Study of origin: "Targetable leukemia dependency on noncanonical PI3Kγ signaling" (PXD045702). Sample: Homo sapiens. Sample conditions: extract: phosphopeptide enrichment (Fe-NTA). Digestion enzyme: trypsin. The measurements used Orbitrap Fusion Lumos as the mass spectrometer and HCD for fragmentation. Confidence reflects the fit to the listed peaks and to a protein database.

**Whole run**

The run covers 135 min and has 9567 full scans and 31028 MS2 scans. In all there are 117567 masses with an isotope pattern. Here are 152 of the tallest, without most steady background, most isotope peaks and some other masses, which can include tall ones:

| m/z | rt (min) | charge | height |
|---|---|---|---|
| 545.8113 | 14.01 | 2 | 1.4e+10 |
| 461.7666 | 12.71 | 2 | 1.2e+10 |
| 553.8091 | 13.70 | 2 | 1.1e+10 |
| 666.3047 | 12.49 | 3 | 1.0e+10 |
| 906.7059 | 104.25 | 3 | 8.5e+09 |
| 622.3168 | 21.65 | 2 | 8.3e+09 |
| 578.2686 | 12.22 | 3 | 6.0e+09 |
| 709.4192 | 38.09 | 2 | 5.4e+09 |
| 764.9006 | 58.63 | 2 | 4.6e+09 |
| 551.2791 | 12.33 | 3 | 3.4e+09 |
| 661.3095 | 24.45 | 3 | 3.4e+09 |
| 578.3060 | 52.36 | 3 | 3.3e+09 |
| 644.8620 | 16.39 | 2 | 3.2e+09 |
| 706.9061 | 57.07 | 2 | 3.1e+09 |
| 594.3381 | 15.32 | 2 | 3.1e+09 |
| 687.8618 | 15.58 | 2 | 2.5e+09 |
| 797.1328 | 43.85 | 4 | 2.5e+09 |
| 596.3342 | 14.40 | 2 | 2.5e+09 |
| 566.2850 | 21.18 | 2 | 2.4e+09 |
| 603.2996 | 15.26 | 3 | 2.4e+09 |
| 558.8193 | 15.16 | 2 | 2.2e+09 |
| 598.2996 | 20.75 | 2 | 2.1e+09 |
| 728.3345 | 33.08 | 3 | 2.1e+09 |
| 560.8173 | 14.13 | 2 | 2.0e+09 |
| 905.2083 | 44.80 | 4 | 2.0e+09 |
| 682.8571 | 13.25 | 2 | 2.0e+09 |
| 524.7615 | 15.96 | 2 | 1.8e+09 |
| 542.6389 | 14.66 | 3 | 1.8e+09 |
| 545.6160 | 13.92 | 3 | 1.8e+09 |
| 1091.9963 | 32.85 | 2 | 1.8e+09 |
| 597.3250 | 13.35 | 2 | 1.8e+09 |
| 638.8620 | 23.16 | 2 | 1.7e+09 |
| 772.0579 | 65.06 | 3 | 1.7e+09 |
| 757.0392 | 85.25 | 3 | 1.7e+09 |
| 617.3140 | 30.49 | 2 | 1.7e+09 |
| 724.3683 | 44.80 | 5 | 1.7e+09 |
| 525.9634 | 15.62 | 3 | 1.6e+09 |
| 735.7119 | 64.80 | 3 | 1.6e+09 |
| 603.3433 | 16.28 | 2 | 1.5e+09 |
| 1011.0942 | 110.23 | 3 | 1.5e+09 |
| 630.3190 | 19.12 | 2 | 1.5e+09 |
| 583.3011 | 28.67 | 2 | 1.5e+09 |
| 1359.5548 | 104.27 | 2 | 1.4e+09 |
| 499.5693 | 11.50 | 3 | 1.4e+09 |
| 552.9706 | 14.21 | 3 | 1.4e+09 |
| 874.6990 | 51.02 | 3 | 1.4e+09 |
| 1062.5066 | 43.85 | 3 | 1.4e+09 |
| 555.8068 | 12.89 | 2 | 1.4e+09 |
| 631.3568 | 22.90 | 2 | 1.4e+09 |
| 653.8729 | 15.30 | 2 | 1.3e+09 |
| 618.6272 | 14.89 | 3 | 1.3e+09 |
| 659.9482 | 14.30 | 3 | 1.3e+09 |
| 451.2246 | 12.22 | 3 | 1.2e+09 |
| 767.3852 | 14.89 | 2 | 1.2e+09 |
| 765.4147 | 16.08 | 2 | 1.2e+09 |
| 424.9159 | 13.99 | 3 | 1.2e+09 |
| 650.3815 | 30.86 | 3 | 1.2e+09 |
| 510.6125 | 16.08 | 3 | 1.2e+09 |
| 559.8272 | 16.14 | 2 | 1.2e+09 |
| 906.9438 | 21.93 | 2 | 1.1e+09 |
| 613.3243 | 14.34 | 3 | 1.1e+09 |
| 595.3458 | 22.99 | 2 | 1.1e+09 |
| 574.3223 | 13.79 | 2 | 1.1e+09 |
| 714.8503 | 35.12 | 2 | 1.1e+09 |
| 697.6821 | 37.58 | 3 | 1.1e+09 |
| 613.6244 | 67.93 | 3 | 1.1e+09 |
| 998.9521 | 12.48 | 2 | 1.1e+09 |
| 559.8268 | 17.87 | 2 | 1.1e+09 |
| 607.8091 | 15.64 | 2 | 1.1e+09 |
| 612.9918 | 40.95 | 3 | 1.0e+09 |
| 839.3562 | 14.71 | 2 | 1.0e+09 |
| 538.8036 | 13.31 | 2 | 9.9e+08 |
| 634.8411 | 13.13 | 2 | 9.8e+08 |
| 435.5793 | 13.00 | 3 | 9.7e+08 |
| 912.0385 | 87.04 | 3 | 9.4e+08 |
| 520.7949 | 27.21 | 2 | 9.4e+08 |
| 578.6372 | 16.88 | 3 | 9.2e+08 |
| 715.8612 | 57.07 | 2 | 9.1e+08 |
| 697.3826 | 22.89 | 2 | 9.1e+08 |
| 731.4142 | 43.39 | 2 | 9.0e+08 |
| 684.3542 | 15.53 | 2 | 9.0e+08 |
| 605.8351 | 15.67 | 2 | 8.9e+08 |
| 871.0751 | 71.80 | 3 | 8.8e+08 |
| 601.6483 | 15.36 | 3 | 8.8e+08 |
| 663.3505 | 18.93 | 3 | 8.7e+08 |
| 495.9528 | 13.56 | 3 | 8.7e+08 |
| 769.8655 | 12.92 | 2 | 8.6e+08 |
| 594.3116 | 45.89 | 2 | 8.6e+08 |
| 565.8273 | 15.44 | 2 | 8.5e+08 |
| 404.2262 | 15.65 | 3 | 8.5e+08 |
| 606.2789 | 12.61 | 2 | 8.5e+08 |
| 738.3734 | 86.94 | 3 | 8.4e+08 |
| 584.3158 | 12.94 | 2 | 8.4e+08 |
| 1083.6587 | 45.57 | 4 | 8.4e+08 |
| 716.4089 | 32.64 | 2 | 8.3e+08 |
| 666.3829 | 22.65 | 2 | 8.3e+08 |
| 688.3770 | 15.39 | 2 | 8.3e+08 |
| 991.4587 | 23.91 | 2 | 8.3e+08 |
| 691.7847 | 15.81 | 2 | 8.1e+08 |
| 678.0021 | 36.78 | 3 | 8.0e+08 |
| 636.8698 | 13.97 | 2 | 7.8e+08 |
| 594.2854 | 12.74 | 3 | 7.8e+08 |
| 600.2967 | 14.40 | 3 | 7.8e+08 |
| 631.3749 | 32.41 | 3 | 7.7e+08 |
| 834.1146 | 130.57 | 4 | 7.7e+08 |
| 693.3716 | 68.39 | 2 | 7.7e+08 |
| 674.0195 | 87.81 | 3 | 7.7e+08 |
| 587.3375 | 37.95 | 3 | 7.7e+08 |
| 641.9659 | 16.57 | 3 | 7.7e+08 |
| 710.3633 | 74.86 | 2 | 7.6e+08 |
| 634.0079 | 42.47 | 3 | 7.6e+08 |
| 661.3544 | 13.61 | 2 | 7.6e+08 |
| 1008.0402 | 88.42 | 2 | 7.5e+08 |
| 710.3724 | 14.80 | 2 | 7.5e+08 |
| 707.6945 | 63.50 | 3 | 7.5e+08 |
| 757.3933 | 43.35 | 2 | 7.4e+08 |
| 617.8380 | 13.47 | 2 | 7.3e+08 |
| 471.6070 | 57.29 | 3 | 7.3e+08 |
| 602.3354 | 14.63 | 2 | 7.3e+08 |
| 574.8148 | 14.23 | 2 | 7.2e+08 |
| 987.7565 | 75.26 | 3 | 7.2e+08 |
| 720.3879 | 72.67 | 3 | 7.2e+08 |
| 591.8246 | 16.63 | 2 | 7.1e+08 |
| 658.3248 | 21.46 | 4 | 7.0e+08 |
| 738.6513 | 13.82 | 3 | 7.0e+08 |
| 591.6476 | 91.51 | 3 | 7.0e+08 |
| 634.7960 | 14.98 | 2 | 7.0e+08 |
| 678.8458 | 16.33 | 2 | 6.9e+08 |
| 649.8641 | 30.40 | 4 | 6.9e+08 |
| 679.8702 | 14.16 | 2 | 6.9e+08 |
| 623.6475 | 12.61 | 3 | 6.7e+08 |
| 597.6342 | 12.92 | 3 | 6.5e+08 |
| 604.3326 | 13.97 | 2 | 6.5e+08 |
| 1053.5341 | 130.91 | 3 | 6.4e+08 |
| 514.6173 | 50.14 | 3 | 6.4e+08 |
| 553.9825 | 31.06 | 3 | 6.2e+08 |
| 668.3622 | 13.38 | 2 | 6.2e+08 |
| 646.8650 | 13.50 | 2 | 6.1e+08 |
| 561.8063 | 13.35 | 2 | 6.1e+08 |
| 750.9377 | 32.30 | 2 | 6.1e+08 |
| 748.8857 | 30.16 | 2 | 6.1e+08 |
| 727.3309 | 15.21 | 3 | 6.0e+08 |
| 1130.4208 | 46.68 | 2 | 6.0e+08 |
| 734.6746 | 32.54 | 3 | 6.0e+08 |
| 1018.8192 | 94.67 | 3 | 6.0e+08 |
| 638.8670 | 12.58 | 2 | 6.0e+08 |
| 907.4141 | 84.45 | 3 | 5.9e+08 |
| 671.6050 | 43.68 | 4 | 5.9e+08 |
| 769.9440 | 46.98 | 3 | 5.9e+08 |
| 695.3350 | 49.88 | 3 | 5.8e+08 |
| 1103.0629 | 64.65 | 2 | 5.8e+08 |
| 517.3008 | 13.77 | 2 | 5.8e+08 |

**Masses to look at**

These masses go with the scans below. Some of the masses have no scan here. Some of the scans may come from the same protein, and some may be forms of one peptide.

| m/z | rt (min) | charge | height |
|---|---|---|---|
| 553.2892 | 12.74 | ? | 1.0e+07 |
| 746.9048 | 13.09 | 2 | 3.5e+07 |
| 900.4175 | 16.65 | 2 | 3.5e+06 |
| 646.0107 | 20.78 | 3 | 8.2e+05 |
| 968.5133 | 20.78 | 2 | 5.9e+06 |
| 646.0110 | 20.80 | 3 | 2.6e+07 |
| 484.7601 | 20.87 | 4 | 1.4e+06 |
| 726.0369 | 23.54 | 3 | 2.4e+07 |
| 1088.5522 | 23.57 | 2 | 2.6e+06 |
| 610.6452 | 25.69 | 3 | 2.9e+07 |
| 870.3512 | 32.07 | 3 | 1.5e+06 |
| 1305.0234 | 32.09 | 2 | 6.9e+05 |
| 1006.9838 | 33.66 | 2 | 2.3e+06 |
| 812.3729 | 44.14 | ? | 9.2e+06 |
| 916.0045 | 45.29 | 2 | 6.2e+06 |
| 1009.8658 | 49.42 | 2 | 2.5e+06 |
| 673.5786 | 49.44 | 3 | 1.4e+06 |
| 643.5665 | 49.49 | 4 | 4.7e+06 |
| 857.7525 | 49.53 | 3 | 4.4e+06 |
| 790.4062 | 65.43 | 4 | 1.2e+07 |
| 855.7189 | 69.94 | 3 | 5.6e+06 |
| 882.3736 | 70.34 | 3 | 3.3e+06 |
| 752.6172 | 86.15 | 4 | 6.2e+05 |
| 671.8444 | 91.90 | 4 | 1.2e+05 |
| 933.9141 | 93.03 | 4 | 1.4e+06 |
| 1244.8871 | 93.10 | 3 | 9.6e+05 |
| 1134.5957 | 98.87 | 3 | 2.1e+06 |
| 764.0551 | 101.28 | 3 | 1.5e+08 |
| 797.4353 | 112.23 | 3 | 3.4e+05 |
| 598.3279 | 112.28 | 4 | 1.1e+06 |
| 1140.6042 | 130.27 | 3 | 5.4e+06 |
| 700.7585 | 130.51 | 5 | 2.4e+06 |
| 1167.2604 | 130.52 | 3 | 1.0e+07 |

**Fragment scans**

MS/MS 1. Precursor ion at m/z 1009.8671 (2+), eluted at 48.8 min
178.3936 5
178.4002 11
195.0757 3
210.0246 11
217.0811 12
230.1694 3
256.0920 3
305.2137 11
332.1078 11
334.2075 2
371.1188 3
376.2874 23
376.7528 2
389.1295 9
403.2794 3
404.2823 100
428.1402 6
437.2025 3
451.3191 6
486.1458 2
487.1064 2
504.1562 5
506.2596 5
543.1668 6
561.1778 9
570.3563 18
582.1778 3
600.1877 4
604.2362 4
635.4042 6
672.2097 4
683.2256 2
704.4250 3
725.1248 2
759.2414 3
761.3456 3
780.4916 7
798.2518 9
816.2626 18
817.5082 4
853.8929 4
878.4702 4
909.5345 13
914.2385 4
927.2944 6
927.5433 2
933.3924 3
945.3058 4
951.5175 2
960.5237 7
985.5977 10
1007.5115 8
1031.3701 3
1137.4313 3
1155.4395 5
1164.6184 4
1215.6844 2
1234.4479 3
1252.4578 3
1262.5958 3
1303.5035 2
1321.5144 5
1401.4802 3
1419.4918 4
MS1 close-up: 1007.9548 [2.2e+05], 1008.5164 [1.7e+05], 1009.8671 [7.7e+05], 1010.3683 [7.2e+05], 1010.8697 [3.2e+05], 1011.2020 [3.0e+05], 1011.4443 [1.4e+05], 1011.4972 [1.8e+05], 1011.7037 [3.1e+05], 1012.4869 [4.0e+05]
Interpreted peaks: y2-H3PO4+ = 217.0811; cleaved tag = 305.2137; y3-H3PO4+ = 332.1078; a1+ = 376.2874; y4-H3PO4+ = 389.1295; b1+ = 404.2823; y4+ = 487.1064; y5-H3PO4+ = 504.1562; y6-H3PO4+ = 561.1778; b3-H3PO4+ = 570.3563; int. PS[+79.9663]PLE = 604.2362; b5-H3PO4+ = 780.4916; b5+ = 878.4702; b6-H3PO4+ = 909.5345; y9-H3PO4+ = 914.2385; b6+ = 1007.5115; b9-H3PO4+ = 1262.5958
Peptide matches: {"[+304.2071]-VPS[+79.9663]PLEGS[+79.9663]EGDGDT[+79.9663]D": "confident"}
Protein: Pseudouridylate synthase 1 homolog (PUS1, Q9Y606)

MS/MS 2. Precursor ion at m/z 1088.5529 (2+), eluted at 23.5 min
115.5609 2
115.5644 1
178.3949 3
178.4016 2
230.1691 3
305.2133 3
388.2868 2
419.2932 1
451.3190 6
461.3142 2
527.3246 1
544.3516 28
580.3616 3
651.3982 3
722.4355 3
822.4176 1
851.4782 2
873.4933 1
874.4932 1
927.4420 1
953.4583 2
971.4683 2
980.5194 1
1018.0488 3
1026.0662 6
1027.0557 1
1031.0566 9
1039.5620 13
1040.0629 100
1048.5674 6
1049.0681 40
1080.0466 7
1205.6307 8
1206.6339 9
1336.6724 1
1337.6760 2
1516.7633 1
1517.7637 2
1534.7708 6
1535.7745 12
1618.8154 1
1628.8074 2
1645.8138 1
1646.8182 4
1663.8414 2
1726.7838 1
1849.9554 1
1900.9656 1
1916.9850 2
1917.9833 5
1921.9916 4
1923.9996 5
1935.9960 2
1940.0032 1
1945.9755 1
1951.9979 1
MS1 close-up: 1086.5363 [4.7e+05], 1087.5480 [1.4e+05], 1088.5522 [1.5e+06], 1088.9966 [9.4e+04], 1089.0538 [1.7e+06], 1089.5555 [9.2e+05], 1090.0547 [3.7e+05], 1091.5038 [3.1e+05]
Interpreted peaks: cleaved tag = 305.2133; y1+ = 451.3190; b1+ = 461.3142; b2-H3PO4+ = 544.3516; y2+ = 580.3616; y3+ = 651.3982; y4+ = 722.4355; b4-H2O+ = 822.4176; y5+ = 851.4782; b5-H3PO4+ = 873.4933; b5-H3PO4+ 13C = 874.4932; b5-H2O+ = 953.4583; b5+ = 971.4683; y6+ = 980.5194; precursor-H3PO4++ = 1039.5620; y8+ = 1205.6307; y8+ 13C = 1206.6339; y9+ = 1336.6724; y9+ 13C = 1337.6760; y11-H2O+ = 1516.7633; y11-H2O+ 13C = 1517.7637; y11+ = 1534.7708
Peptide matches: {"[+304.2071]-RT[+79.9663]PTMPQEEAAEK[+304.2071]": "confident"}
Protein: a variant or close relative of Cyclin-dependent kinase 12 (CDK12, Q9NYV4)

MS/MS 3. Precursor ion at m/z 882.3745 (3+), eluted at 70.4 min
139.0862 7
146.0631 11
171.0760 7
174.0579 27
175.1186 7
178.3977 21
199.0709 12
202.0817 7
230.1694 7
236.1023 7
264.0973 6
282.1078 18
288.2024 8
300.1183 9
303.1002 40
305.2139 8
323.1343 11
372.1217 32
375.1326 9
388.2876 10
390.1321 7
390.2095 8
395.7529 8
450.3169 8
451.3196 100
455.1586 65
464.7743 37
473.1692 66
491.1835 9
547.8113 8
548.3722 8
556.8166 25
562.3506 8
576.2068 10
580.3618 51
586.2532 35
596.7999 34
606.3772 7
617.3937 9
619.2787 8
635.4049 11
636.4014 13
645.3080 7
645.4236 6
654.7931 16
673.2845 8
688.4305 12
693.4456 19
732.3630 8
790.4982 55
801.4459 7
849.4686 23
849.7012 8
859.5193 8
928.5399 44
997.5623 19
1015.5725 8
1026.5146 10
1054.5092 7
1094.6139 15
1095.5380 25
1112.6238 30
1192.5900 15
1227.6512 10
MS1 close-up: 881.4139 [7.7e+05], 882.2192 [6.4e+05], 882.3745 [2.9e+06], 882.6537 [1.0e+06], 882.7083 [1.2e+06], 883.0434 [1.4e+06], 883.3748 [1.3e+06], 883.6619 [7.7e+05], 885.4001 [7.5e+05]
Interpreted peaks: a1+ = 146.0631; b1+ = 174.0579; int. SN = 202.0817; int. DPS-H2O = 282.1078; int. DPS = 300.1183; b2+ = 303.1002; cleaved tag = 305.2139; b3-H2O+ = 372.1217; int. MQD = 375.1326; b3+ = 390.1321; y4++ = 395.7529; y1+ = 451.3196; b4-H2O+ = 473.1692; b4+ = 491.1835; y2-H2O+ = 562.3506; y2+ = 580.3618; b5-H2O+ = 586.2532; y8++ = 654.7931; b6-H2O+ = 673.2845; y3+ = 693.4456; y4+ = 790.4982; y5-H3PO4+ = 859.5193; y6-H3PO4+ = 1026.5146
Peptide matches: {"[+42.0106]-MESTLSASNMQDPSS[+79.9663]S[+79.9663]PLEK[+304.2071]": "likely", "[+42.0106]-MESTLSASNMQDPS[+79.9663]SS[+79.9663]PLEK[+304.2071]": "unlikely"}
The fragments leave the site open.
Protein: Scm-like with four MBT domains protein 2 (SFMBT2, Q5VUG0)

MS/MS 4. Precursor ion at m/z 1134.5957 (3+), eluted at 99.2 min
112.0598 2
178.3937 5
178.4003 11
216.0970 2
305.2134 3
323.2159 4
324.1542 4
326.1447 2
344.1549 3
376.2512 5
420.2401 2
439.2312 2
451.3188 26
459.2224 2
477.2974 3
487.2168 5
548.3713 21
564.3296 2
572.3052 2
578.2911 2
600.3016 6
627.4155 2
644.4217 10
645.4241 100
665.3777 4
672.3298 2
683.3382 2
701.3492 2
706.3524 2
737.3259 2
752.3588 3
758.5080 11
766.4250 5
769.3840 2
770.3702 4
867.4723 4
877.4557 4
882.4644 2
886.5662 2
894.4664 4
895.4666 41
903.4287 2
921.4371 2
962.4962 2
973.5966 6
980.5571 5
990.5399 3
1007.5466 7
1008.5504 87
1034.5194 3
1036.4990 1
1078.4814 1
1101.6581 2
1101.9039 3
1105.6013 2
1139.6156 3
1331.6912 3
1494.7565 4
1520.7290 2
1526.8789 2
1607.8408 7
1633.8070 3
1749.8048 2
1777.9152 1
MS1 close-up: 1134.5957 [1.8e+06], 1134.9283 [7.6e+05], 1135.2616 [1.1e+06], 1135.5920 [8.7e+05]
Interpreted peaks: int. SQ = 216.0970; cleaved tag = 305.2134; y3++ = 323.2159; int. PPE = 324.1542; int. SQQ-H2O = 326.1447; int. SQQ = 344.1549; b1+ = 376.2512; y1+ = 451.3188; b2+ = 477.2974; int. PPEY = 487.2168; y2+ = 548.3713; b3+ = 564.3296; int. PPEYL = 600.3016; y3-H2O+ = 627.4155; y3+ = 645.4241; b4+ = 665.3777; int. PPEYLT = 701.3492; y4+ = 758.5080; b5+ = 766.4250; a6+ = 867.4723; b6-H2O+ = 877.4557; y5+ = 886.5662; b6+ = 895.4666; y6+ = 973.5966; a7+ = 980.5571; b7-H2O+ = 990.5399; b7+ = 1008.5504; y7+ = 1101.6581; b8+ = 1105.6013; b10+ = 1331.6912; b11+ = 1494.7565; y11+ = 1526.8789; b12+ = 1607.8408; b14-H3PO4+ = 1777.9152
Peptide matches: {"[+304.2071]-ATSTTELPPEYLTS[+79.9663]PLSQQSQLPPK[+304.2071]": "probable", "[+304.2071]-ATSTTELPPEYLT[+79.9663]SPLSQQSQLPPK[+304.2071]": "unlikely"}
The fragments leave the site open.
Protein: Hepatocyte growth factor-regulated tyrosine kinase substrate (HGS, O14964)

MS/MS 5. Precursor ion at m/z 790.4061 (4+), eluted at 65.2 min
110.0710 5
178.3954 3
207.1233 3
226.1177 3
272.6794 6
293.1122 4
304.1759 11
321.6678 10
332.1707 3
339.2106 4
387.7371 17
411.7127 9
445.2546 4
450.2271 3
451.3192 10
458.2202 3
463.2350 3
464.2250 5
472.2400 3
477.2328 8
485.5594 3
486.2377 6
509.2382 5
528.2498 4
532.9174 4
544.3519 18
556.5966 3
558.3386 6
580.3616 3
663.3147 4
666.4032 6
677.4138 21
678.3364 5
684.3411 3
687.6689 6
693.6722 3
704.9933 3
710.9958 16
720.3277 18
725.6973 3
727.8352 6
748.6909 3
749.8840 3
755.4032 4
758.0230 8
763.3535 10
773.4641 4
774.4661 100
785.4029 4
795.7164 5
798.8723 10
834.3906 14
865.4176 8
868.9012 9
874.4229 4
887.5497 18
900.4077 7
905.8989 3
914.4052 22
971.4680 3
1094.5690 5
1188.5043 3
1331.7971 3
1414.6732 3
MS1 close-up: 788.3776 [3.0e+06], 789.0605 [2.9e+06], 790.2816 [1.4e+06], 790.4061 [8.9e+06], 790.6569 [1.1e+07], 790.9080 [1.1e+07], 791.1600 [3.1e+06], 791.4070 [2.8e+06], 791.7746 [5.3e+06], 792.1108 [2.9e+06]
Interpreted peaks: immonium H = 110.0710; int. PQ = 226.1177; b2-H3PO4++ = 272.6794; b2++ = 321.6678; int. PPH = 332.1707; y3++ = 339.2106; y4++ = 387.7371; b4-H2O++ = 411.7127; int. PPHI = 445.2546; y1+ = 451.3192; b5-H2O++ = 477.2328; b5++ = 486.2377; b2-H3PO4+ = 544.3519; int. PPHIL = 558.3386; y2+ = 580.3616; b8++ = 663.3147; y9++ = 666.4032; y3+ = 677.4138; b16+++ = 720.3277; b9++ = 727.8352; b11-H3PO4++ = 749.8840; b17+++ = 758.0230; b10++ = 763.3535; y4+ = 774.4661; b12-H3PO4++ = 785.4029; b18+++ = 795.7164; b11++ = 798.8723; b12++ = 834.3906; b13-H3PO4++ = 865.4176; y5+ = 887.5497; b13-NH3++ = 905.8989; b13++ = 914.4052; b5+ = 971.4680; y17++ = 1094.5690; y9+ = 1331.7971
Peptide matches: {"[+304.2071]-RT[+79.9663]PTMPQEEAAAC[+57.0215]PPHILPPEK[+304.2071]": "confident"}
Protein: Cyclin-dependent kinase 12 (CDK12, Q9NYV4)

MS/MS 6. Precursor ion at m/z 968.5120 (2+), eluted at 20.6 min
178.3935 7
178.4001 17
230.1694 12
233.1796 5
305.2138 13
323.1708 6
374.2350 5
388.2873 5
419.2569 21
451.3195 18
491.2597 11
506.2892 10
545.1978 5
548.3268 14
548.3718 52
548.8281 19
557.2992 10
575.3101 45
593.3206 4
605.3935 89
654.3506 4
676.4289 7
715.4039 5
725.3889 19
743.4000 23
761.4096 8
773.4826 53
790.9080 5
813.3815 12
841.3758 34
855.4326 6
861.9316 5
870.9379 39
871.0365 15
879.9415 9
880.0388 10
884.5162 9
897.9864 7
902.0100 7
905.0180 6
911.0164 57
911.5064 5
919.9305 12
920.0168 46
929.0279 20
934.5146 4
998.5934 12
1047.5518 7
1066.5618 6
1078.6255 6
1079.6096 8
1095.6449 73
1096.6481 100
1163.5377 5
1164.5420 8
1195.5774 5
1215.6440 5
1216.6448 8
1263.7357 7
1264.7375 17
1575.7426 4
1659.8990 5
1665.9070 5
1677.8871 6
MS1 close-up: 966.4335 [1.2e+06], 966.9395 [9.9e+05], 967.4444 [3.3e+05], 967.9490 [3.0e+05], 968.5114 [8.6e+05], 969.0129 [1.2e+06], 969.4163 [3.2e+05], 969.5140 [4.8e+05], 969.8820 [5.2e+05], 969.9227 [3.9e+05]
Interpreted peaks: cleaved tag = 305.2138; int. PPQ = 323.1708; b1+ = 419.2569; y1+ = 451.3195; int. PAPPQ = 491.2597; b2+ = 506.2892; y8++ = 548.3268; y8++ 13C = 548.8281; b3-H3PO4+ = 575.3101; y3+ = 605.3935; y4+ = 676.4289; b5-H3PO4+ = 743.4000; y5+ = 773.4826; a5+ = 813.3815; b5+ = 841.3758; y6-NH3+ = 884.5162; y7+ = 998.5934; y8-NH3+ = 1078.6255; y8+ = 1095.6449; b8+ = 1163.5377; y10+ = 1263.7357
Peptide matches: {"[+304.2071]-NSS[+79.9663]PAPPQPAPGK[+304.2071]": "probable"}
Protein: Cyclin-dependent kinase 12 (CDK12, Q9NYV4)

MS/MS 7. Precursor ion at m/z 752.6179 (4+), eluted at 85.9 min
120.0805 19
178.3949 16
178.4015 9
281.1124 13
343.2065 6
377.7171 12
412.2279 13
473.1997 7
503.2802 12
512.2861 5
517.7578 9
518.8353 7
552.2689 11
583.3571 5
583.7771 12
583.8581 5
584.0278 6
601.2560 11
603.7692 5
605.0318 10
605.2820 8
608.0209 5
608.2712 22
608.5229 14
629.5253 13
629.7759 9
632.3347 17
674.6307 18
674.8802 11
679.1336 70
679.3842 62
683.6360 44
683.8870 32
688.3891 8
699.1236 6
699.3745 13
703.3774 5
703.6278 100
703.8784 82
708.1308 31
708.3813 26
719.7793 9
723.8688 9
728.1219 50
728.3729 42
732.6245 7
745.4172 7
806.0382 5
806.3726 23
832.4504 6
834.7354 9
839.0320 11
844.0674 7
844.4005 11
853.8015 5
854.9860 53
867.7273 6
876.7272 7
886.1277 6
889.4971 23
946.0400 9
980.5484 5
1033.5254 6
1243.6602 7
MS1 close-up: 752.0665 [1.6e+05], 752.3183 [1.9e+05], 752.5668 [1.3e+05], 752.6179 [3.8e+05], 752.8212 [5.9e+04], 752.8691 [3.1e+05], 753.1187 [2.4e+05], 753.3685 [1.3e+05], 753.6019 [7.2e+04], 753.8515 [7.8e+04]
Interpreted peaks: b4-H3PO4++ = 377.7171; b6-H3PO4++ = 517.7578; b7-H3PO4++ = 601.2560; y6+ = 632.3347; precursor-H3PO4++++ = 728.1219; precursor-H3PO4++++ 13C = 728.3729; y7+ = 745.4172; y8+ = 832.4504; y16++ = 854.9860; y17-H3PO4++ = 889.4971; y18-H3PO4++ = 946.0400; y10+ = 1033.5254; y12+ = 1243.6602
Peptide matches: {"[+304.2071]-S[+79.9663]RHSS[+79.9663]IS[+79.9663]PVRLPLNSSLGAELSR": "possible", "[+304.2071]-SRHS[+79.9663]S[+79.9663]IS[+79.9663]PVRLPLNSSLGAELSR": "possible"}
The fragments leave the site open.
Protein: Cyclin-dependent kinase 12 (CDK12, Q9NYV4)

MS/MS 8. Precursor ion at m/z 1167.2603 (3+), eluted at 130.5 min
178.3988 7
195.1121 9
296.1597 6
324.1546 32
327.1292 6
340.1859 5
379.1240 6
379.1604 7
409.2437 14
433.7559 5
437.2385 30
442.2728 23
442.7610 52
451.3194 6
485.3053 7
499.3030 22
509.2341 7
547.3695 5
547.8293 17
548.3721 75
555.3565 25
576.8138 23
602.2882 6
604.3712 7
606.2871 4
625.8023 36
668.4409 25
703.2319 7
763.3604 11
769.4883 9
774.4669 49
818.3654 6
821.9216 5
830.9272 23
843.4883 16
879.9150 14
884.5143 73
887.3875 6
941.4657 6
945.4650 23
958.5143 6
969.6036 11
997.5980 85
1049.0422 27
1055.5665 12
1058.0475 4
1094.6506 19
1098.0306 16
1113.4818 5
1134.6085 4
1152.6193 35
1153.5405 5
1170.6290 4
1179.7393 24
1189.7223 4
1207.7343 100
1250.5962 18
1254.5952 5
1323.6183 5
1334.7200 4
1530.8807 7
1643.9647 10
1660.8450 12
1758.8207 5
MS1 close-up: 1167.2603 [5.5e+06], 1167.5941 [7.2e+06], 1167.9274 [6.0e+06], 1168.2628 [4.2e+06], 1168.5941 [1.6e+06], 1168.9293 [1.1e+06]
Interpreted peaks: int. PP = 195.1121; int. PPE = 324.1546; int. PGGD = 327.1292; int. PEL = 340.1859; b5-H2O++ = 433.7559; int. LPPE = 437.2385; b1+ = 442.2728; b5++ = 442.7610; y1+ = 451.3194; b6++ = 499.3030; b7++ = 547.8293; y2+ = 548.3721; b2+ = 555.3565; y8-H3PO4++ = 576.8138; b8++ = 604.3712; y8++ = 625.8023; b3+ = 668.4409; int. PPDS[+79.9663]PE = 703.2319; b4+ = 769.4883; y4+ = 774.4669; y5-H3PO4+ = 843.4883; y14-H3PO4++ = 879.9150; b5+ = 884.5143; y5+ = 941.4657; y6-H3PO4+ = 958.5143; a6+ = 969.6036; b6+ = 997.5980; y7-H3PO4+ = 1055.5665; b7+ = 1094.6506; y18-H3PO4++ = 1098.0306; precursor-H3PO4+++ = 1134.6085; y8-H3PO4+ = 1152.6193; y7+ = 1153.5405; a8+ = 1179.7393; b8-H2O+ = 1189.7223; b8+ = 1207.7343; y8+ = 1250.5962; b11+ = 1530.8807; b12+ = 1643.9647; y14-H3PO4+ = 1758.8207
Peptide matches: {"[+304.2071]-HLLTDLPLPPELPGGDLS[+79.9663]PPDS[+79.9663]PEPK[+304.2071]": "confident"}
Protein: Cyclin-dependent kinase 12 (CDK12, Q9NYV4)

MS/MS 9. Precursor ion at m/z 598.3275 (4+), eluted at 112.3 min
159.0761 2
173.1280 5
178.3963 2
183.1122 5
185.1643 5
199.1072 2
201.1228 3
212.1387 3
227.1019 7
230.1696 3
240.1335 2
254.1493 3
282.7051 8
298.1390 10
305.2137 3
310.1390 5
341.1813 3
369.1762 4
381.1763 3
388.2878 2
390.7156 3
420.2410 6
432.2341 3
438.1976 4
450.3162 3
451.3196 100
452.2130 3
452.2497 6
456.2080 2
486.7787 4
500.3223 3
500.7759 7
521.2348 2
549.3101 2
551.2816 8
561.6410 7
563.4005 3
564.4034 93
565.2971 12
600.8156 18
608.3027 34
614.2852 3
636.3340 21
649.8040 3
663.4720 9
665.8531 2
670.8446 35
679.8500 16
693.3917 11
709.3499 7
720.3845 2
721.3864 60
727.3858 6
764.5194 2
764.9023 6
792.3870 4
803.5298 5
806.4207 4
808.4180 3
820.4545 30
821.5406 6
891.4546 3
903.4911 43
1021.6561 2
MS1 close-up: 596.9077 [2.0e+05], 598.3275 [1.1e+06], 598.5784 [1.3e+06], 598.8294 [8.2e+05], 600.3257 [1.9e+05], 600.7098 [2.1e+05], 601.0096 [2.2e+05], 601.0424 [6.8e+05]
Interpreted peaks: int. AS = 159.0761; int. SL-CO = 173.1280; int. SL-H2O = 183.1122; int. PE-CO = 199.1072; int. SL = 201.1228; int. PE = 227.1019; y2++ = 282.7051; int. PEA = 298.1390; cleaved tag = 305.2137; int. PEAA = 369.1762; b1+ = 420.2410; y1+ = 451.3196; int. PEAAS = 456.2080; b2+ = 551.2816; y2+ = 564.4034; b3+ = 608.3027; y3+ = 663.4720; a4+ = 693.3917; b4+ = 721.3864; y4+ = 764.5194; y5-H2O+ = 803.5298; b5+ = 820.4545; y5+ = 821.5406; b6-H3PO4+ = 903.4911; y7+ = 1021.6561
Peptide matches: {"[+304.2071]-DMGLVT[+79.9663]PEAASLGTVIK[+304.2071]": "confident"}
Protein: Cyclin-dependent kinase 12 (CDK12, Q9NYV4)

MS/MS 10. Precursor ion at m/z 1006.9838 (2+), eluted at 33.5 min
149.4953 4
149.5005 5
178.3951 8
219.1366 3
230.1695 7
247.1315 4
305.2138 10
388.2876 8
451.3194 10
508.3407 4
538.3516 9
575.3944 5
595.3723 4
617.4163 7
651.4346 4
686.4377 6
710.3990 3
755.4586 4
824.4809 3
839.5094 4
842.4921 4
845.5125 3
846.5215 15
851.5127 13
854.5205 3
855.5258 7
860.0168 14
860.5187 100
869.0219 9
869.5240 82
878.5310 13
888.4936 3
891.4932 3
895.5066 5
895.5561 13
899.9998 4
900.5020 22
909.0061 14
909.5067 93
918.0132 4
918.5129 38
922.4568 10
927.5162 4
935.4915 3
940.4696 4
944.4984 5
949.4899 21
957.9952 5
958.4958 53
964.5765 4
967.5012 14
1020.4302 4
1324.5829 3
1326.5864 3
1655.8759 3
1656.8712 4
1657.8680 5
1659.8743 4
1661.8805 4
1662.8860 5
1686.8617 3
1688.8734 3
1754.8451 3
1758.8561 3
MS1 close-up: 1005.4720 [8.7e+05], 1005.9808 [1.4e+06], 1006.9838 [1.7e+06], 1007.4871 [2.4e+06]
Interpreted peaks: cleaved tag = 305.2138; y1+ = 451.3194; y2+ = 538.3516; b2+ = 617.4163; y3+ = 651.4346; b3-H3PO4+ = 686.4377; y5-NH3+ = 878.5310; y5+ = 895.5561; precursor-H3PO4++ = 957.9952; y6-H3PO4+ = 964.5765; b5-H3PO4+ = 1020.4302
Peptide matches: {"[+304.2071]-RRS[+79.9663]S[+79.9663]S[+79.9663]PFLSK[+304.2071]": "probable"}
Protein: Cyclin-dependent kinase 12 (CDK12, Q9NYV4)

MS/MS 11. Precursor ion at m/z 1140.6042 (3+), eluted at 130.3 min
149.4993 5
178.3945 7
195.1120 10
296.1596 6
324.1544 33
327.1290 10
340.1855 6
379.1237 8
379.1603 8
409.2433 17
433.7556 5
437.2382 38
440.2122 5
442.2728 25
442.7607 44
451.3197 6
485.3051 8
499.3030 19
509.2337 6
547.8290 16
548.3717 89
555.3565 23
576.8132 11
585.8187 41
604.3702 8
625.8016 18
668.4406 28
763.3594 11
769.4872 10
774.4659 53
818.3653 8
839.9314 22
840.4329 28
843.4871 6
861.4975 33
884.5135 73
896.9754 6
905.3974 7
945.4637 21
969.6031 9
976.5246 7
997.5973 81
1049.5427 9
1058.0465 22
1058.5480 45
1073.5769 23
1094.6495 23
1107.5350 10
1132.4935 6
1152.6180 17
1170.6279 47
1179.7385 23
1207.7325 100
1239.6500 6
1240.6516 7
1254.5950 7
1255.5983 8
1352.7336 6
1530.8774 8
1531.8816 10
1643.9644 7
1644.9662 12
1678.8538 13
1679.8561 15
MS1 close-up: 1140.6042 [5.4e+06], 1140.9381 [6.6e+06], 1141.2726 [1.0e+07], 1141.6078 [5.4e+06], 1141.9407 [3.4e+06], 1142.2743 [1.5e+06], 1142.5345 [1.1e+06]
Against scan 8, this peptide measures about 79.97 Da lighter. Recurring here: scan 8's b7++, b8+, b8++, b11+, b12+, y1+, y2+ and y4+. Moved by the same mass, divided by the ion's charge: that scan's y5+ to 861.4975, y7+ to 1073.5769, y8+ to 1170.6279, y8++ to 585.8187.
Interpreted peaks: int. PP = 195.1120; int. PPE = 324.1544; int. PGGD = 327.1290; int. PEL = 340.1855; b5-H2O++ = 433.7556; int. LPPE = 437.2382; int. PGGDL = 440.2122; b1+ = 442.2728; b5++ = 442.7607; y1+ = 451.3197; b6++ = 499.3030; b7++ = 547.8290; y2+ = 548.3717; b2+ = 555.3565; y8-H2O++ = 576.8132; y8++ = 585.8187; b8++ = 604.3702; b3+ = 668.4406; b4+ = 769.4872; y4+ = 774.4659; y14-H3PO4++ = 839.9314; y14-H3PO4++ 13C = 840.4329; y5-H2O+ = 843.4871; y5+ = 861.4975; b5+ = 884.5135; y15++ = 945.4637; a6+ = 969.6031; y6+ = 976.5246; b6+ = 997.5973; y18-H3PO4++ = 1058.0465; y18-H3PO4++ 13C = 1058.5480; y7+ = 1073.5769; b7+ = 1094.6495; y8-H2O+ = 1152.6180; y8+ = 1170.6279; a8+ = 1179.7385; b8+ = 1207.7325; y9-H3PO4+ = 1239.6500; y9-H3PO4+ 13C = 1240.6516; y10-H3PO4+ = 1352.7336; b11+ = 1530.8774; b11+ 13C = 1531.8816; b12+ = 1643.9644; b12+ 13C = 1644.9662; y14-H3PO4+ = 1678.8538; y14-H3PO4+ 13C = 1679.8561
Peptide matches: {"[+304.2071]-HLLTDLPLPPELPGGDLS[+79.9663]PPDSPEPK[+304.2071]": "confident"}
Protein: Cyclin-dependent kinase 12 (CDK12, Q9NYV4)

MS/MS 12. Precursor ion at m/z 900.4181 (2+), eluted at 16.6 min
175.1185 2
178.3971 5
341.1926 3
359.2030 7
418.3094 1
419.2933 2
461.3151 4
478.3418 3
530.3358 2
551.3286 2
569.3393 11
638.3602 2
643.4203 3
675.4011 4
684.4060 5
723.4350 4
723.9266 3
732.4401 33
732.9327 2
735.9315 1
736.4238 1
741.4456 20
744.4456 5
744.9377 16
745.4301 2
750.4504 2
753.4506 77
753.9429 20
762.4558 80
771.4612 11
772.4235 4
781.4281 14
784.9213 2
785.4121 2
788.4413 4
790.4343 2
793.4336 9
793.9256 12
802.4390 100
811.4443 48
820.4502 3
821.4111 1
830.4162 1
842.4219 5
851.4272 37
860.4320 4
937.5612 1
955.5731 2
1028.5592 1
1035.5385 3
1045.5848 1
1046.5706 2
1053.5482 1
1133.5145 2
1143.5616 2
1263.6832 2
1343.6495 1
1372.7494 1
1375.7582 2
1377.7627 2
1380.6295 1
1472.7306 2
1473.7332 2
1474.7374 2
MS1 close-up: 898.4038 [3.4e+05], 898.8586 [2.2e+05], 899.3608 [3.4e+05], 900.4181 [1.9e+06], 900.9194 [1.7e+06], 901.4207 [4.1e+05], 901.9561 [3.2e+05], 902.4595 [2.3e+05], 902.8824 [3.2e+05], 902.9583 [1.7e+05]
Interpreted peaks: y1+ = 175.1185; y3-H2O+ = 341.1926; y3+ = 359.2030; b1+ = 461.3151; b2-H3PO4+ = 530.3358; y5-H2O+ = 551.3286; y5+ = 569.3393; y6-H3PO4+ = 638.3602; b3-H3PO4+ = 643.4203; precursor-H3PO4++ = 851.4272; b6-H3PO4+ = 1133.5145; b8-H3PO4+ = 1343.6495
Peptide matches: {"[+304.2071]-RS[+79.9663]LS[+79.9663]RS[+79.9663]PLPSR": "probable"}
Protein: Cyclin-dependent kinase 12 (CDK12, Q9NYV4)

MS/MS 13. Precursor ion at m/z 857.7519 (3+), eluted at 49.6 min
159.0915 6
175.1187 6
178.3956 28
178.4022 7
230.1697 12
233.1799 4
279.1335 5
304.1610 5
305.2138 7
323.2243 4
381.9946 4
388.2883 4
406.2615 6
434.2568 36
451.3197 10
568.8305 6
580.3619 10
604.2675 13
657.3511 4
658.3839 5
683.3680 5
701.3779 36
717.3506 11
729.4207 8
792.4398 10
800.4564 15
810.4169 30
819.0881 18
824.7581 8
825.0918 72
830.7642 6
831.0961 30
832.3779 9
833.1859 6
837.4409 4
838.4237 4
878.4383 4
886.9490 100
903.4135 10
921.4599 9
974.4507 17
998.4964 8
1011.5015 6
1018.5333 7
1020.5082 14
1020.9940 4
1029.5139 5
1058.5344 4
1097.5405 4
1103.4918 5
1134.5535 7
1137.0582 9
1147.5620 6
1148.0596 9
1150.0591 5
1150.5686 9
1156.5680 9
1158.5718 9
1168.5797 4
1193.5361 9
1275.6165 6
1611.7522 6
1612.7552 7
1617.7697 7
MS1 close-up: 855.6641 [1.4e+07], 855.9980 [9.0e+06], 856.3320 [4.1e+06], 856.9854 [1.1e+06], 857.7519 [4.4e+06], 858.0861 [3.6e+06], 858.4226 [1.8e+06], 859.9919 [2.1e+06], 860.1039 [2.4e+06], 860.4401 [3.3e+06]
Interpreted peaks: cleaved tag = 305.2138; a1+ = 406.2615; b1+ = 434.2568; y1+ = 451.3197; y2+ = 580.3619; b4-H3PO4+ = 701.3779; y4+ = 792.4398; precursor-H3PO4+++ = 825.0918; y11++ = 838.4237; y12-NH3++ = 878.4383; y12++ = 886.9490; y13-H3PO4++ = 921.4599; y6+ = 1018.5333; y15-H3PO4++ = 1020.5082; y8+ = 1275.6165
Peptide matches: {"[+304.2071]-EPTS[+79.9663]PPFRPC[+57.0215]PEPDEK[+304.2071]": "confident"}
Protein: Semaphorin-4C (SEMA4C, Q9C0C4)

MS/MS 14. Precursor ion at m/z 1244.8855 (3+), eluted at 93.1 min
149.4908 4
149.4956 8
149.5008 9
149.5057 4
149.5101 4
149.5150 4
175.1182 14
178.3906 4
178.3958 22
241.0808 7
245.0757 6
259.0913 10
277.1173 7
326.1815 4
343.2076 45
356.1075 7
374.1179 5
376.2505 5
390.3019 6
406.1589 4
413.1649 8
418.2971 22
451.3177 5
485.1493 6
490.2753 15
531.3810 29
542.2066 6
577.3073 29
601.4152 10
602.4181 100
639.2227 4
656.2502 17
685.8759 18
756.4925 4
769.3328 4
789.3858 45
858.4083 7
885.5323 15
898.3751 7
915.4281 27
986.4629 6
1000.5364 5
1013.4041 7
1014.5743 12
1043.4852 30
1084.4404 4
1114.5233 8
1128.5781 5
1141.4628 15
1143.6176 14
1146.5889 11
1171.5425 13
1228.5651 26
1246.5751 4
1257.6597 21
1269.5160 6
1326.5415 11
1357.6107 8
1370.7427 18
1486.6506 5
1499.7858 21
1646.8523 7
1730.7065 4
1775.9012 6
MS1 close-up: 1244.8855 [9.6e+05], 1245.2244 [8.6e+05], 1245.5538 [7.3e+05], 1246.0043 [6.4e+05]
Interpreted peaks: y1+ = 175.1182; int. EE-H2O = 241.0808; int. ED = 245.0757; int. EE = 259.0913; int. EF = 277.1173; y3-NH3+ = 326.1815; y3+ = 343.2076; int. EED-H2O = 356.1075; int. EED = 374.1179; a1+ = 390.3019; int. EFE = 406.1589; int. PGEE = 413.1649; b1+ = 418.2971; y4+ = 490.2753; b2+ = 531.3810; int. PGEEE = 542.2066; y5+ = 577.3073; b3+ = 602.4181; int. PGEEEN = 656.2502; b5+ = 756.4925; y7+ = 789.3858; y8-H3PO4+ = 858.4083; b6+ = 885.5323; y9-H3PO4+ = 915.4281; y10-H3PO4+ = 986.4629; y9+ = 1013.4041; b7+ = 1014.5743; y11-H3PO4+ = 1043.4852; y10+ = 1084.4404; y12-H3PO4+ = 1114.5233; y11+ = 1141.4628; b8+ = 1143.6176; y13-H3PO4+ = 1171.5425; y14-H3PO4+ = 1228.5651; b9+ = 1257.6597; y13+ = 1269.5160; y14+ = 1326.5415; y15-H3PO4+ = 1357.6107; b10+ = 1370.7427; y16-H3PO4+ = 1486.6506; b11+ = 1499.7858; b12+ = 1646.8523; y18-H3PO4+ = 1730.7065; b13+ = 1775.9012
Peptide matches: {"[+304.2071]-ILAPGEEENLEFEEDEEEGGAGAGS[+79.9663]PDSFPAR": "confident"}
Protein: Axin interactor, dorsalization-associated protein (AIDA, Q96BJ3)

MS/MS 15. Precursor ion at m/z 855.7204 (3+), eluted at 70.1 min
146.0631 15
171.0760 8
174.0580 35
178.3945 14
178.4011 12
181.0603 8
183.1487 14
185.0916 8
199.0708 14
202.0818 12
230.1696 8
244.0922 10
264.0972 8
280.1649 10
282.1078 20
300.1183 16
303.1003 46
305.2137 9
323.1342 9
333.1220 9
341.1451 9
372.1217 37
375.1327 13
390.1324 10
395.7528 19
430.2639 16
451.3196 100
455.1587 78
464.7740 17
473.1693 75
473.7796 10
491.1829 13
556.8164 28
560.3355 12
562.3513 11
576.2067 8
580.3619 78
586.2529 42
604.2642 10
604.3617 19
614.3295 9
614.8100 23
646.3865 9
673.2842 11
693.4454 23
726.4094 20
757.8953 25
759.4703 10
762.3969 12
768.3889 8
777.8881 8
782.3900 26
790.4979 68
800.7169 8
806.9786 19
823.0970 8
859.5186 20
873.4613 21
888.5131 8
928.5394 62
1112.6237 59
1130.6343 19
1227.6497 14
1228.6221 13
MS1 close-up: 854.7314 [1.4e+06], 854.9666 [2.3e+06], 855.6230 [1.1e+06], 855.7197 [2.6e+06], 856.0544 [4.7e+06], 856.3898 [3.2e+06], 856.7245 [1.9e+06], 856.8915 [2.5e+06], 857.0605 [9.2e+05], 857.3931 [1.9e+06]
Interpreted peaks: a1+ = 146.0631; b1+ = 174.0580; int. PS = 185.0916; int. SN = 202.0818; int. QD = 244.0922; int. DPS-H2O = 282.1078; int. DPS = 300.1183; b2+ = 303.1003; cleaved tag = 305.2137; int. SNM = 333.1220; int. QDP = 341.1451; b3-H2O+ = 372.1217; int. MQD = 375.1327; b3+ = 390.1324; y4++ = 395.7528; y5-H3PO4++ = 430.2639; y1+ = 451.3196; b4-H2O+ = 473.1693; y6-H3PO4++ = 473.7796; b4+ = 491.1829; y2-H2O+ = 562.3513; y2+ = 580.3619; b5-H2O+ = 586.2529; b5+ = 604.2642; y8++ = 614.8100; b6-H2O+ = 673.2842; y3+ = 693.4454; y4+ = 790.4979; y5-H3PO4+ = 859.5186; y8-H3PO4+ = 1130.6343; y8+ = 1228.6221
Peptide matches: {"[+42.0106]-MESTLSASNMQDPSSS[+79.9663]PLEK[+304.2071]": "confident"}
Protein: Scm-like with four MBT domains protein 2 (SFMBT2, Q5VUG0)

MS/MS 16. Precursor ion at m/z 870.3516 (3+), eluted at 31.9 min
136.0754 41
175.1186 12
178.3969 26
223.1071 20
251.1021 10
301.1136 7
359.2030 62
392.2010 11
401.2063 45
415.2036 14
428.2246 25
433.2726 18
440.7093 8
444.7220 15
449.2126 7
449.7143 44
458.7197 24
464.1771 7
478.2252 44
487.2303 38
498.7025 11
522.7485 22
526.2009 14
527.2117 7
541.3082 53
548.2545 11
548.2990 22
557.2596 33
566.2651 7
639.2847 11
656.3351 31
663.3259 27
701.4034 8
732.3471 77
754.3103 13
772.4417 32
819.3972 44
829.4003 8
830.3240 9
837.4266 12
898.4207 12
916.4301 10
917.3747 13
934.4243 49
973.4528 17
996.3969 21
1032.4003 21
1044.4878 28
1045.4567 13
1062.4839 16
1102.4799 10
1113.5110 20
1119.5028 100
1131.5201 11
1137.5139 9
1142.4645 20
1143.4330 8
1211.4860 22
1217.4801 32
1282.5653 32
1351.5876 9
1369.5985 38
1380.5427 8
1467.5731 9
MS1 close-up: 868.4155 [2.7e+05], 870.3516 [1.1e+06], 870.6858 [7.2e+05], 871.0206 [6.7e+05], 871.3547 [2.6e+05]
Interpreted peaks: immonium Y = 136.0754; y1+ = 175.1186; int. SY-CO = 223.1071; int. SY = 251.1021; int. GQD = 301.1136; y3+ = 359.2030; y4-H3PO4+ = 428.2246; b1+ = 433.2726; int. YGQD = 464.1771; y4+ = 526.2009; y5-H3PO4+ = 541.3082; b2+ = 548.2990; y5+ = 639.2847; y6-H3PO4+ = 656.3351; b3+ = 663.3259; b4-H3PO4+ = 732.3471; y6+ = 754.3103; y7-H3PO4+ = 819.3972; b5-H3PO4+ = 829.4003; b4+ = 830.3240; b6-H3PO4+ = 916.4301; y7+ = 917.3747; y8-H3PO4+ = 934.4243; b7-H3PO4+ = 973.4528; b6-H2O+ = 996.3969; y8+ = 1032.4003; b8-H3PO4+ = 1044.4878; y9-H3PO4+ = 1062.4839; y10-H3PO4+ = 1119.5028; b9-H3PO4+ = 1131.5201; b8+ = 1142.4645; y9-NH3+ = 1143.4330; b9-H2O+ = 1211.4860; y10+ = 1217.4801; y11-H3PO4+ = 1282.5653; y12-H3PO4+ = 1369.5985; y11+ = 1380.5427; y12+ = 1467.5731
Peptide matches: {"[+304.2071]-QDDS[+79.9663]PSGASYGQDYDLS[+79.9663]PSR": "confident"}
Protein: Cyclin-dependent kinase 12 (CDK12, Q9NYV4)

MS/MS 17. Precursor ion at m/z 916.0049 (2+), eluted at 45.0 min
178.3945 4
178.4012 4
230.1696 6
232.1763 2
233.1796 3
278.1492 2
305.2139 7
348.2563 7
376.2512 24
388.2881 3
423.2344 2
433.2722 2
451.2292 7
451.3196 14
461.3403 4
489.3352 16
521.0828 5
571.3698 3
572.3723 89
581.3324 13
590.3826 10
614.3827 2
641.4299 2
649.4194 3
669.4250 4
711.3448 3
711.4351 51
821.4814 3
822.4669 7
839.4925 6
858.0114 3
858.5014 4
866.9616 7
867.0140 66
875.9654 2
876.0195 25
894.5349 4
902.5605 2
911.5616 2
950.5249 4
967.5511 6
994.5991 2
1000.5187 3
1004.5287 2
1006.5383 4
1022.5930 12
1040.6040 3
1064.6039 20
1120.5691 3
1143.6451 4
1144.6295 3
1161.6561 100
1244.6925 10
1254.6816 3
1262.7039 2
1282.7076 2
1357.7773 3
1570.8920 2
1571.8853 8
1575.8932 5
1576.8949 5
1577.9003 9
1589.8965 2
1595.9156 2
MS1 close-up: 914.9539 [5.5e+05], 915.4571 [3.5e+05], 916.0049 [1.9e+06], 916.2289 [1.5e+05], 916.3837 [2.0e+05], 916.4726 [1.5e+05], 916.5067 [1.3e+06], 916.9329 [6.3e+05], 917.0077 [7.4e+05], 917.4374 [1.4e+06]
Interpreted peaks: cleaved tag = 305.2139; a1+ = 348.2563; b1+ = 376.2512; int. PPQQ = 451.2292; y1+ = 451.3196; a2+ = 461.3403; b2+ = 489.3352; b3-H3PO4+ = 572.3723; y7++ = 581.3324; y2+ = 614.3827; b4-H3PO4+ = 669.4250; int. PPQQPY = 711.3448; y3+ = 711.4351; y4-H2O+ = 821.4814; y4-NH3+ = 822.4669; y4+ = 839.4925; precursor-H3PO4++ = 867.0140; b6-H3PO4+ = 894.5349; y5-NH3+ = 950.5249; y5+ = 967.5511; b7-H3PO4+ = 1022.5930; y6+ = 1064.6039; b7+ = 1120.5691; y7-NH3+ = 1144.6295; y7+ = 1161.6561; y8-H3PO4+ = 1244.6925; b9-H3PO4+ = 1282.7076; y9-H3PO4+ = 1357.7773
Peptide matches: {"[+304.2071]-AIT[+79.9663]PPQQPYK[+304.2071]": "confident"}
Protein: Cyclin-dependent kinase 12 (CDK12, Q9NYV4)

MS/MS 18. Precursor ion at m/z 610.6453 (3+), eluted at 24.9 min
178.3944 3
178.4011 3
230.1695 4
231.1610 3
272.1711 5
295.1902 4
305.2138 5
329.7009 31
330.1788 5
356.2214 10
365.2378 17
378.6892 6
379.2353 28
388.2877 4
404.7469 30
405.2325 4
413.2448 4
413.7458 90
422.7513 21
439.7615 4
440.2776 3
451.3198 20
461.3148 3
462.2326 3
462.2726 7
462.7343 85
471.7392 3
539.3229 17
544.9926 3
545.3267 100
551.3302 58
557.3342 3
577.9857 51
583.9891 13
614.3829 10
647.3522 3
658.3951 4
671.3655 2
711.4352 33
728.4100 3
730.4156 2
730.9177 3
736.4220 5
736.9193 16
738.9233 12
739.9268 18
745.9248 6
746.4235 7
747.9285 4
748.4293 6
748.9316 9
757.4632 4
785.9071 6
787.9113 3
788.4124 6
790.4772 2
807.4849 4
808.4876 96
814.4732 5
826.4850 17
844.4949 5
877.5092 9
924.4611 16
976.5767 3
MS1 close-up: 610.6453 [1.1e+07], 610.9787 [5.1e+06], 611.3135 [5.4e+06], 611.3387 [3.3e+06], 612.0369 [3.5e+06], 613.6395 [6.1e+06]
Interpreted peaks: b1++ = 231.1610; b2++ = 295.1902; cleaved tag = 305.2138; b3-H3PO4++ = 329.7009; y3++ = 356.2214; b3++ = 378.6892; b4-H3PO4++ = 379.2353; y4++ = 404.7469; y1+ = 451.3198; b1+ = 461.3148; b5-H3PO4++ = 462.7343; precursor-H3PO4+++ = 577.9857; y2+ = 614.3829; b3-H3PO4+ = 658.3951; y3+ = 711.4352; b4-H3PO4+ = 757.4632; y4-H2O+ = 790.4772; y4+ = 808.4876; y5-H3PO4+ = 877.5092; b5-H3PO4+ = 924.4611; y6-H3PO4+ = 976.5767
Peptide matches: {"[+304.2071]-RQS[+79.9663]VS[+79.9663]PPYK[+304.2071]": "confident"}
Protein: Cyclin-dependent kinase 12 (CDK12, Q9NYV4)

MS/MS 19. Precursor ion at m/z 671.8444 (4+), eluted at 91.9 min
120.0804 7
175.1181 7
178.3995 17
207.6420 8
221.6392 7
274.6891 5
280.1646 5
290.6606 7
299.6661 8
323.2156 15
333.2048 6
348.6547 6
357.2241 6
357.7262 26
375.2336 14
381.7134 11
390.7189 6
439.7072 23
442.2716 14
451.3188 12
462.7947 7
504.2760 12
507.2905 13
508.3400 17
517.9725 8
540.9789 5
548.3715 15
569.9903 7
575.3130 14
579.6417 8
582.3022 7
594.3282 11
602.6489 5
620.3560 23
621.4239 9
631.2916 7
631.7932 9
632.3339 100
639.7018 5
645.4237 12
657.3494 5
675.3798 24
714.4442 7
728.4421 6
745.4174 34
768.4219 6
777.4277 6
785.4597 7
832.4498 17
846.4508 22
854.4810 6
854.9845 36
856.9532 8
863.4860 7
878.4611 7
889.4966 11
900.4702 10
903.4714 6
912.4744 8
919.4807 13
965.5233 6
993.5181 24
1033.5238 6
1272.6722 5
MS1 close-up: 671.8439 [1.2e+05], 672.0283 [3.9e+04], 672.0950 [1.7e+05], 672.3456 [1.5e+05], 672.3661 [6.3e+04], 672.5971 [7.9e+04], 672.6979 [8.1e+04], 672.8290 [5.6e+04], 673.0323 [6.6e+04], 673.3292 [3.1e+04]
Interpreted peaks: y1+ = 175.1181; b1++ = 221.6392; b3-H3PO4++ = 299.6661; b3++ = 348.6547; y3-H2O+ = 357.2241; y3+ = 375.2336; b5-H3PO4++ = 439.7072; b1+ = 442.2716; y4+ = 504.2760; y5+ = 575.3130; y6+ = 632.3339; y7+ = 745.4174; b11-H3PO4++ = 777.4277; y8+ = 832.4498; y16++ = 854.9845; y17-H3PO4++ = 889.4966; y9+ = 919.4807; y10+ = 1033.5238
Peptide matches: {"[+304.2071]-HSS[+79.9663]IS[+79.9663]PVRLPLNSSLGAELSR": "possible", "[+304.2071]-HS[+79.9663]SIS[+79.9663]PVRLPLNSSLGAELSR": "possible"}
The fragments leave the site open.
Protein: Cyclin-dependent kinase 12 (CDK12, Q9NYV4)

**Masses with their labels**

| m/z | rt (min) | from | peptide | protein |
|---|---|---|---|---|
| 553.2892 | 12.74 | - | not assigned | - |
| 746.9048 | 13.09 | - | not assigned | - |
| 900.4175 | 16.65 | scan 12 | [+304.2071]-RS[+79.9663]LS[+79.9663]RS[+79.9663]PLPSR | CDK12 |
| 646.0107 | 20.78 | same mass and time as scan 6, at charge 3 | [+304.2071]-NSS[+79.9663]PAPPQPAPGK[+304.2071] | CDK12 |
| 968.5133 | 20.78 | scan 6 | [+304.2071]-NSS[+79.9663]PAPPQPAPGK[+304.2071] | CDK12 |
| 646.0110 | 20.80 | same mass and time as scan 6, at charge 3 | [+304.2071]-NSS[+79.9663]PAPPQPAPGK[+304.2071] | CDK12 |
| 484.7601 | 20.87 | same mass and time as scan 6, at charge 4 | [+304.2071]-NSS[+79.9663]PAPPQPAPGK[+304.2071] | CDK12 |
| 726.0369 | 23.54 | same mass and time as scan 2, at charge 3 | [+304.2071]-RT[+79.9663]PTMPQEEAAEK[+304.2071] | a variant or close relative of CDK12 |
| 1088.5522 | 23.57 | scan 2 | [+304.2071]-RT[+79.9663]PTMPQEEAAEK[+304.2071] | a variant or close relative of CDK12 |
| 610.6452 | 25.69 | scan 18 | [+304.2071]-RQS[+79.9663]VS[+79.9663]PPYK[+304.2071] | CDK12 |
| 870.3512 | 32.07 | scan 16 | [+304.2071]-QDDS[+79.9663]PSGASYGQDYDLS[+79.9663]PSR | CDK12 |
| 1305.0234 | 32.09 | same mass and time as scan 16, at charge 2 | [+304.2071]-QDDS[+79.9663]PSGASYGQDYDLS[+79.9663]PSR | CDK12 |
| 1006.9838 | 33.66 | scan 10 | [+304.2071]-RRS[+79.9663]S[+79.9663]S[+79.9663]PFLSK[+304.2071] | CDK12 |
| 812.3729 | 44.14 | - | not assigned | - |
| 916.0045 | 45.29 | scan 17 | [+304.2071]-AIT[+79.9663]PPQQPYK[+304.2071] | CDK12 |
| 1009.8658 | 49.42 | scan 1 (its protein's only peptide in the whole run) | [+304.2071]-VPS[+79.9663]PLEGS[+79.9663]EGDGDT[+79.9663]D | PUS1 (rests on one peptide) |
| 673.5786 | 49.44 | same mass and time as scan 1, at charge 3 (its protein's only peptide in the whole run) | [+304.2071]-VPS[+79.9663]PLEGS[+79.9663]EGDGDT[+79.9663]D | PUS1 (rests on one peptide) |
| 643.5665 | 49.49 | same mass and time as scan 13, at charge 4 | [+304.2071]-EPTS[+79.9663]PPFRPC[+57.0215]PEPDEK[+304.2071] | SEMA4C |
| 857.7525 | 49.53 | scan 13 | [+304.2071]-EPTS[+79.9663]PPFRPC[+57.0215]PEPDEK[+304.2071] | SEMA4C |
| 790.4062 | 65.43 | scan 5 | [+304.2071]-RT[+79.9663]PTMPQEEAAAC[+57.0215]PPHILPPEK[+304.2071] | CDK12 |
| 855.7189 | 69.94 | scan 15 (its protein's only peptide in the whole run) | [+42.0106]-MESTLSASNMQDPSSS[+79.9663]PLEK[+304.2071] | SFMBT2 (rests on one peptide) |
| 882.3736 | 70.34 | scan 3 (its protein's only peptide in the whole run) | [+42.0106]-MESTLSASNMQDPSS[+79.9663]S[+79.9663]PLEK[+304.2071] (site uncertain) | SFMBT2 (rests on one peptide) |
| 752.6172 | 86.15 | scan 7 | [+304.2071]-S[+79.9663]RHSS[+79.9663]IS[+79.9663]PVRLPLNSSLGAELSR (site uncertain) | CDK12 |
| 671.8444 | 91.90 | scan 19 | [+304.2071]-HSS[+79.9663]IS[+79.9663]PVRLPLNSSLGAELSR (site uncertain) | CDK12 |
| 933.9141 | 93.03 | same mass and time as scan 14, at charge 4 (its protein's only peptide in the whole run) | [+304.2071]-ILAPGEEENLEFEEDEEEGGAGAGS[+79.9663]PDSFPAR | AIDA (rests on one peptide) |
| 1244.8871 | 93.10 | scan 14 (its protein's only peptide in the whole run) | [+304.2071]-ILAPGEEENLEFEEDEEEGGAGAGS[+79.9663]PDSFPAR | AIDA (rests on one peptide) |
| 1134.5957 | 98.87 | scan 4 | [+304.2071]-ATSTTELPPEYLTS[+79.9663]PLSQQSQLPPK[+304.2071] (site uncertain) | HGS |
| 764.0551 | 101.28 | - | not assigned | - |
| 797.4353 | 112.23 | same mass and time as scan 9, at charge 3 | [+304.2071]-DMGLVT[+79.9663]PEAASLGTVIK[+304.2071] | CDK12 |
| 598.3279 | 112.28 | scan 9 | [+304.2071]-DMGLVT[+79.9663]PEAASLGTVIK[+304.2071] | CDK12 |
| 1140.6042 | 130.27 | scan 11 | [+304.2071]-HLLTDLPLPPELPGGDLS[+79.9663]PPDSPEPK[+304.2071] | CDK12 |
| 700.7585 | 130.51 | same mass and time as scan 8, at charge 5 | [+304.2071]-HLLTDLPLPPELPGGDLS[+79.9663]PPDS[+79.9663]PEPK[+304.2071] | CDK12 |
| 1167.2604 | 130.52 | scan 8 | [+304.2071]-HLLTDLPLPPELPGGDLS[+79.9663]PPDS[+79.9663]PEPK[+304.2071] | CDK12 |

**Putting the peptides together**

- Scans 2, 5, 6, 7, 8, 9, 10, 11, 12, 16, 17, 18 and 19: 12 peptides of Cyclin-dependent kinase 12 (CDK12, Q9NYV4) or of its close relatives.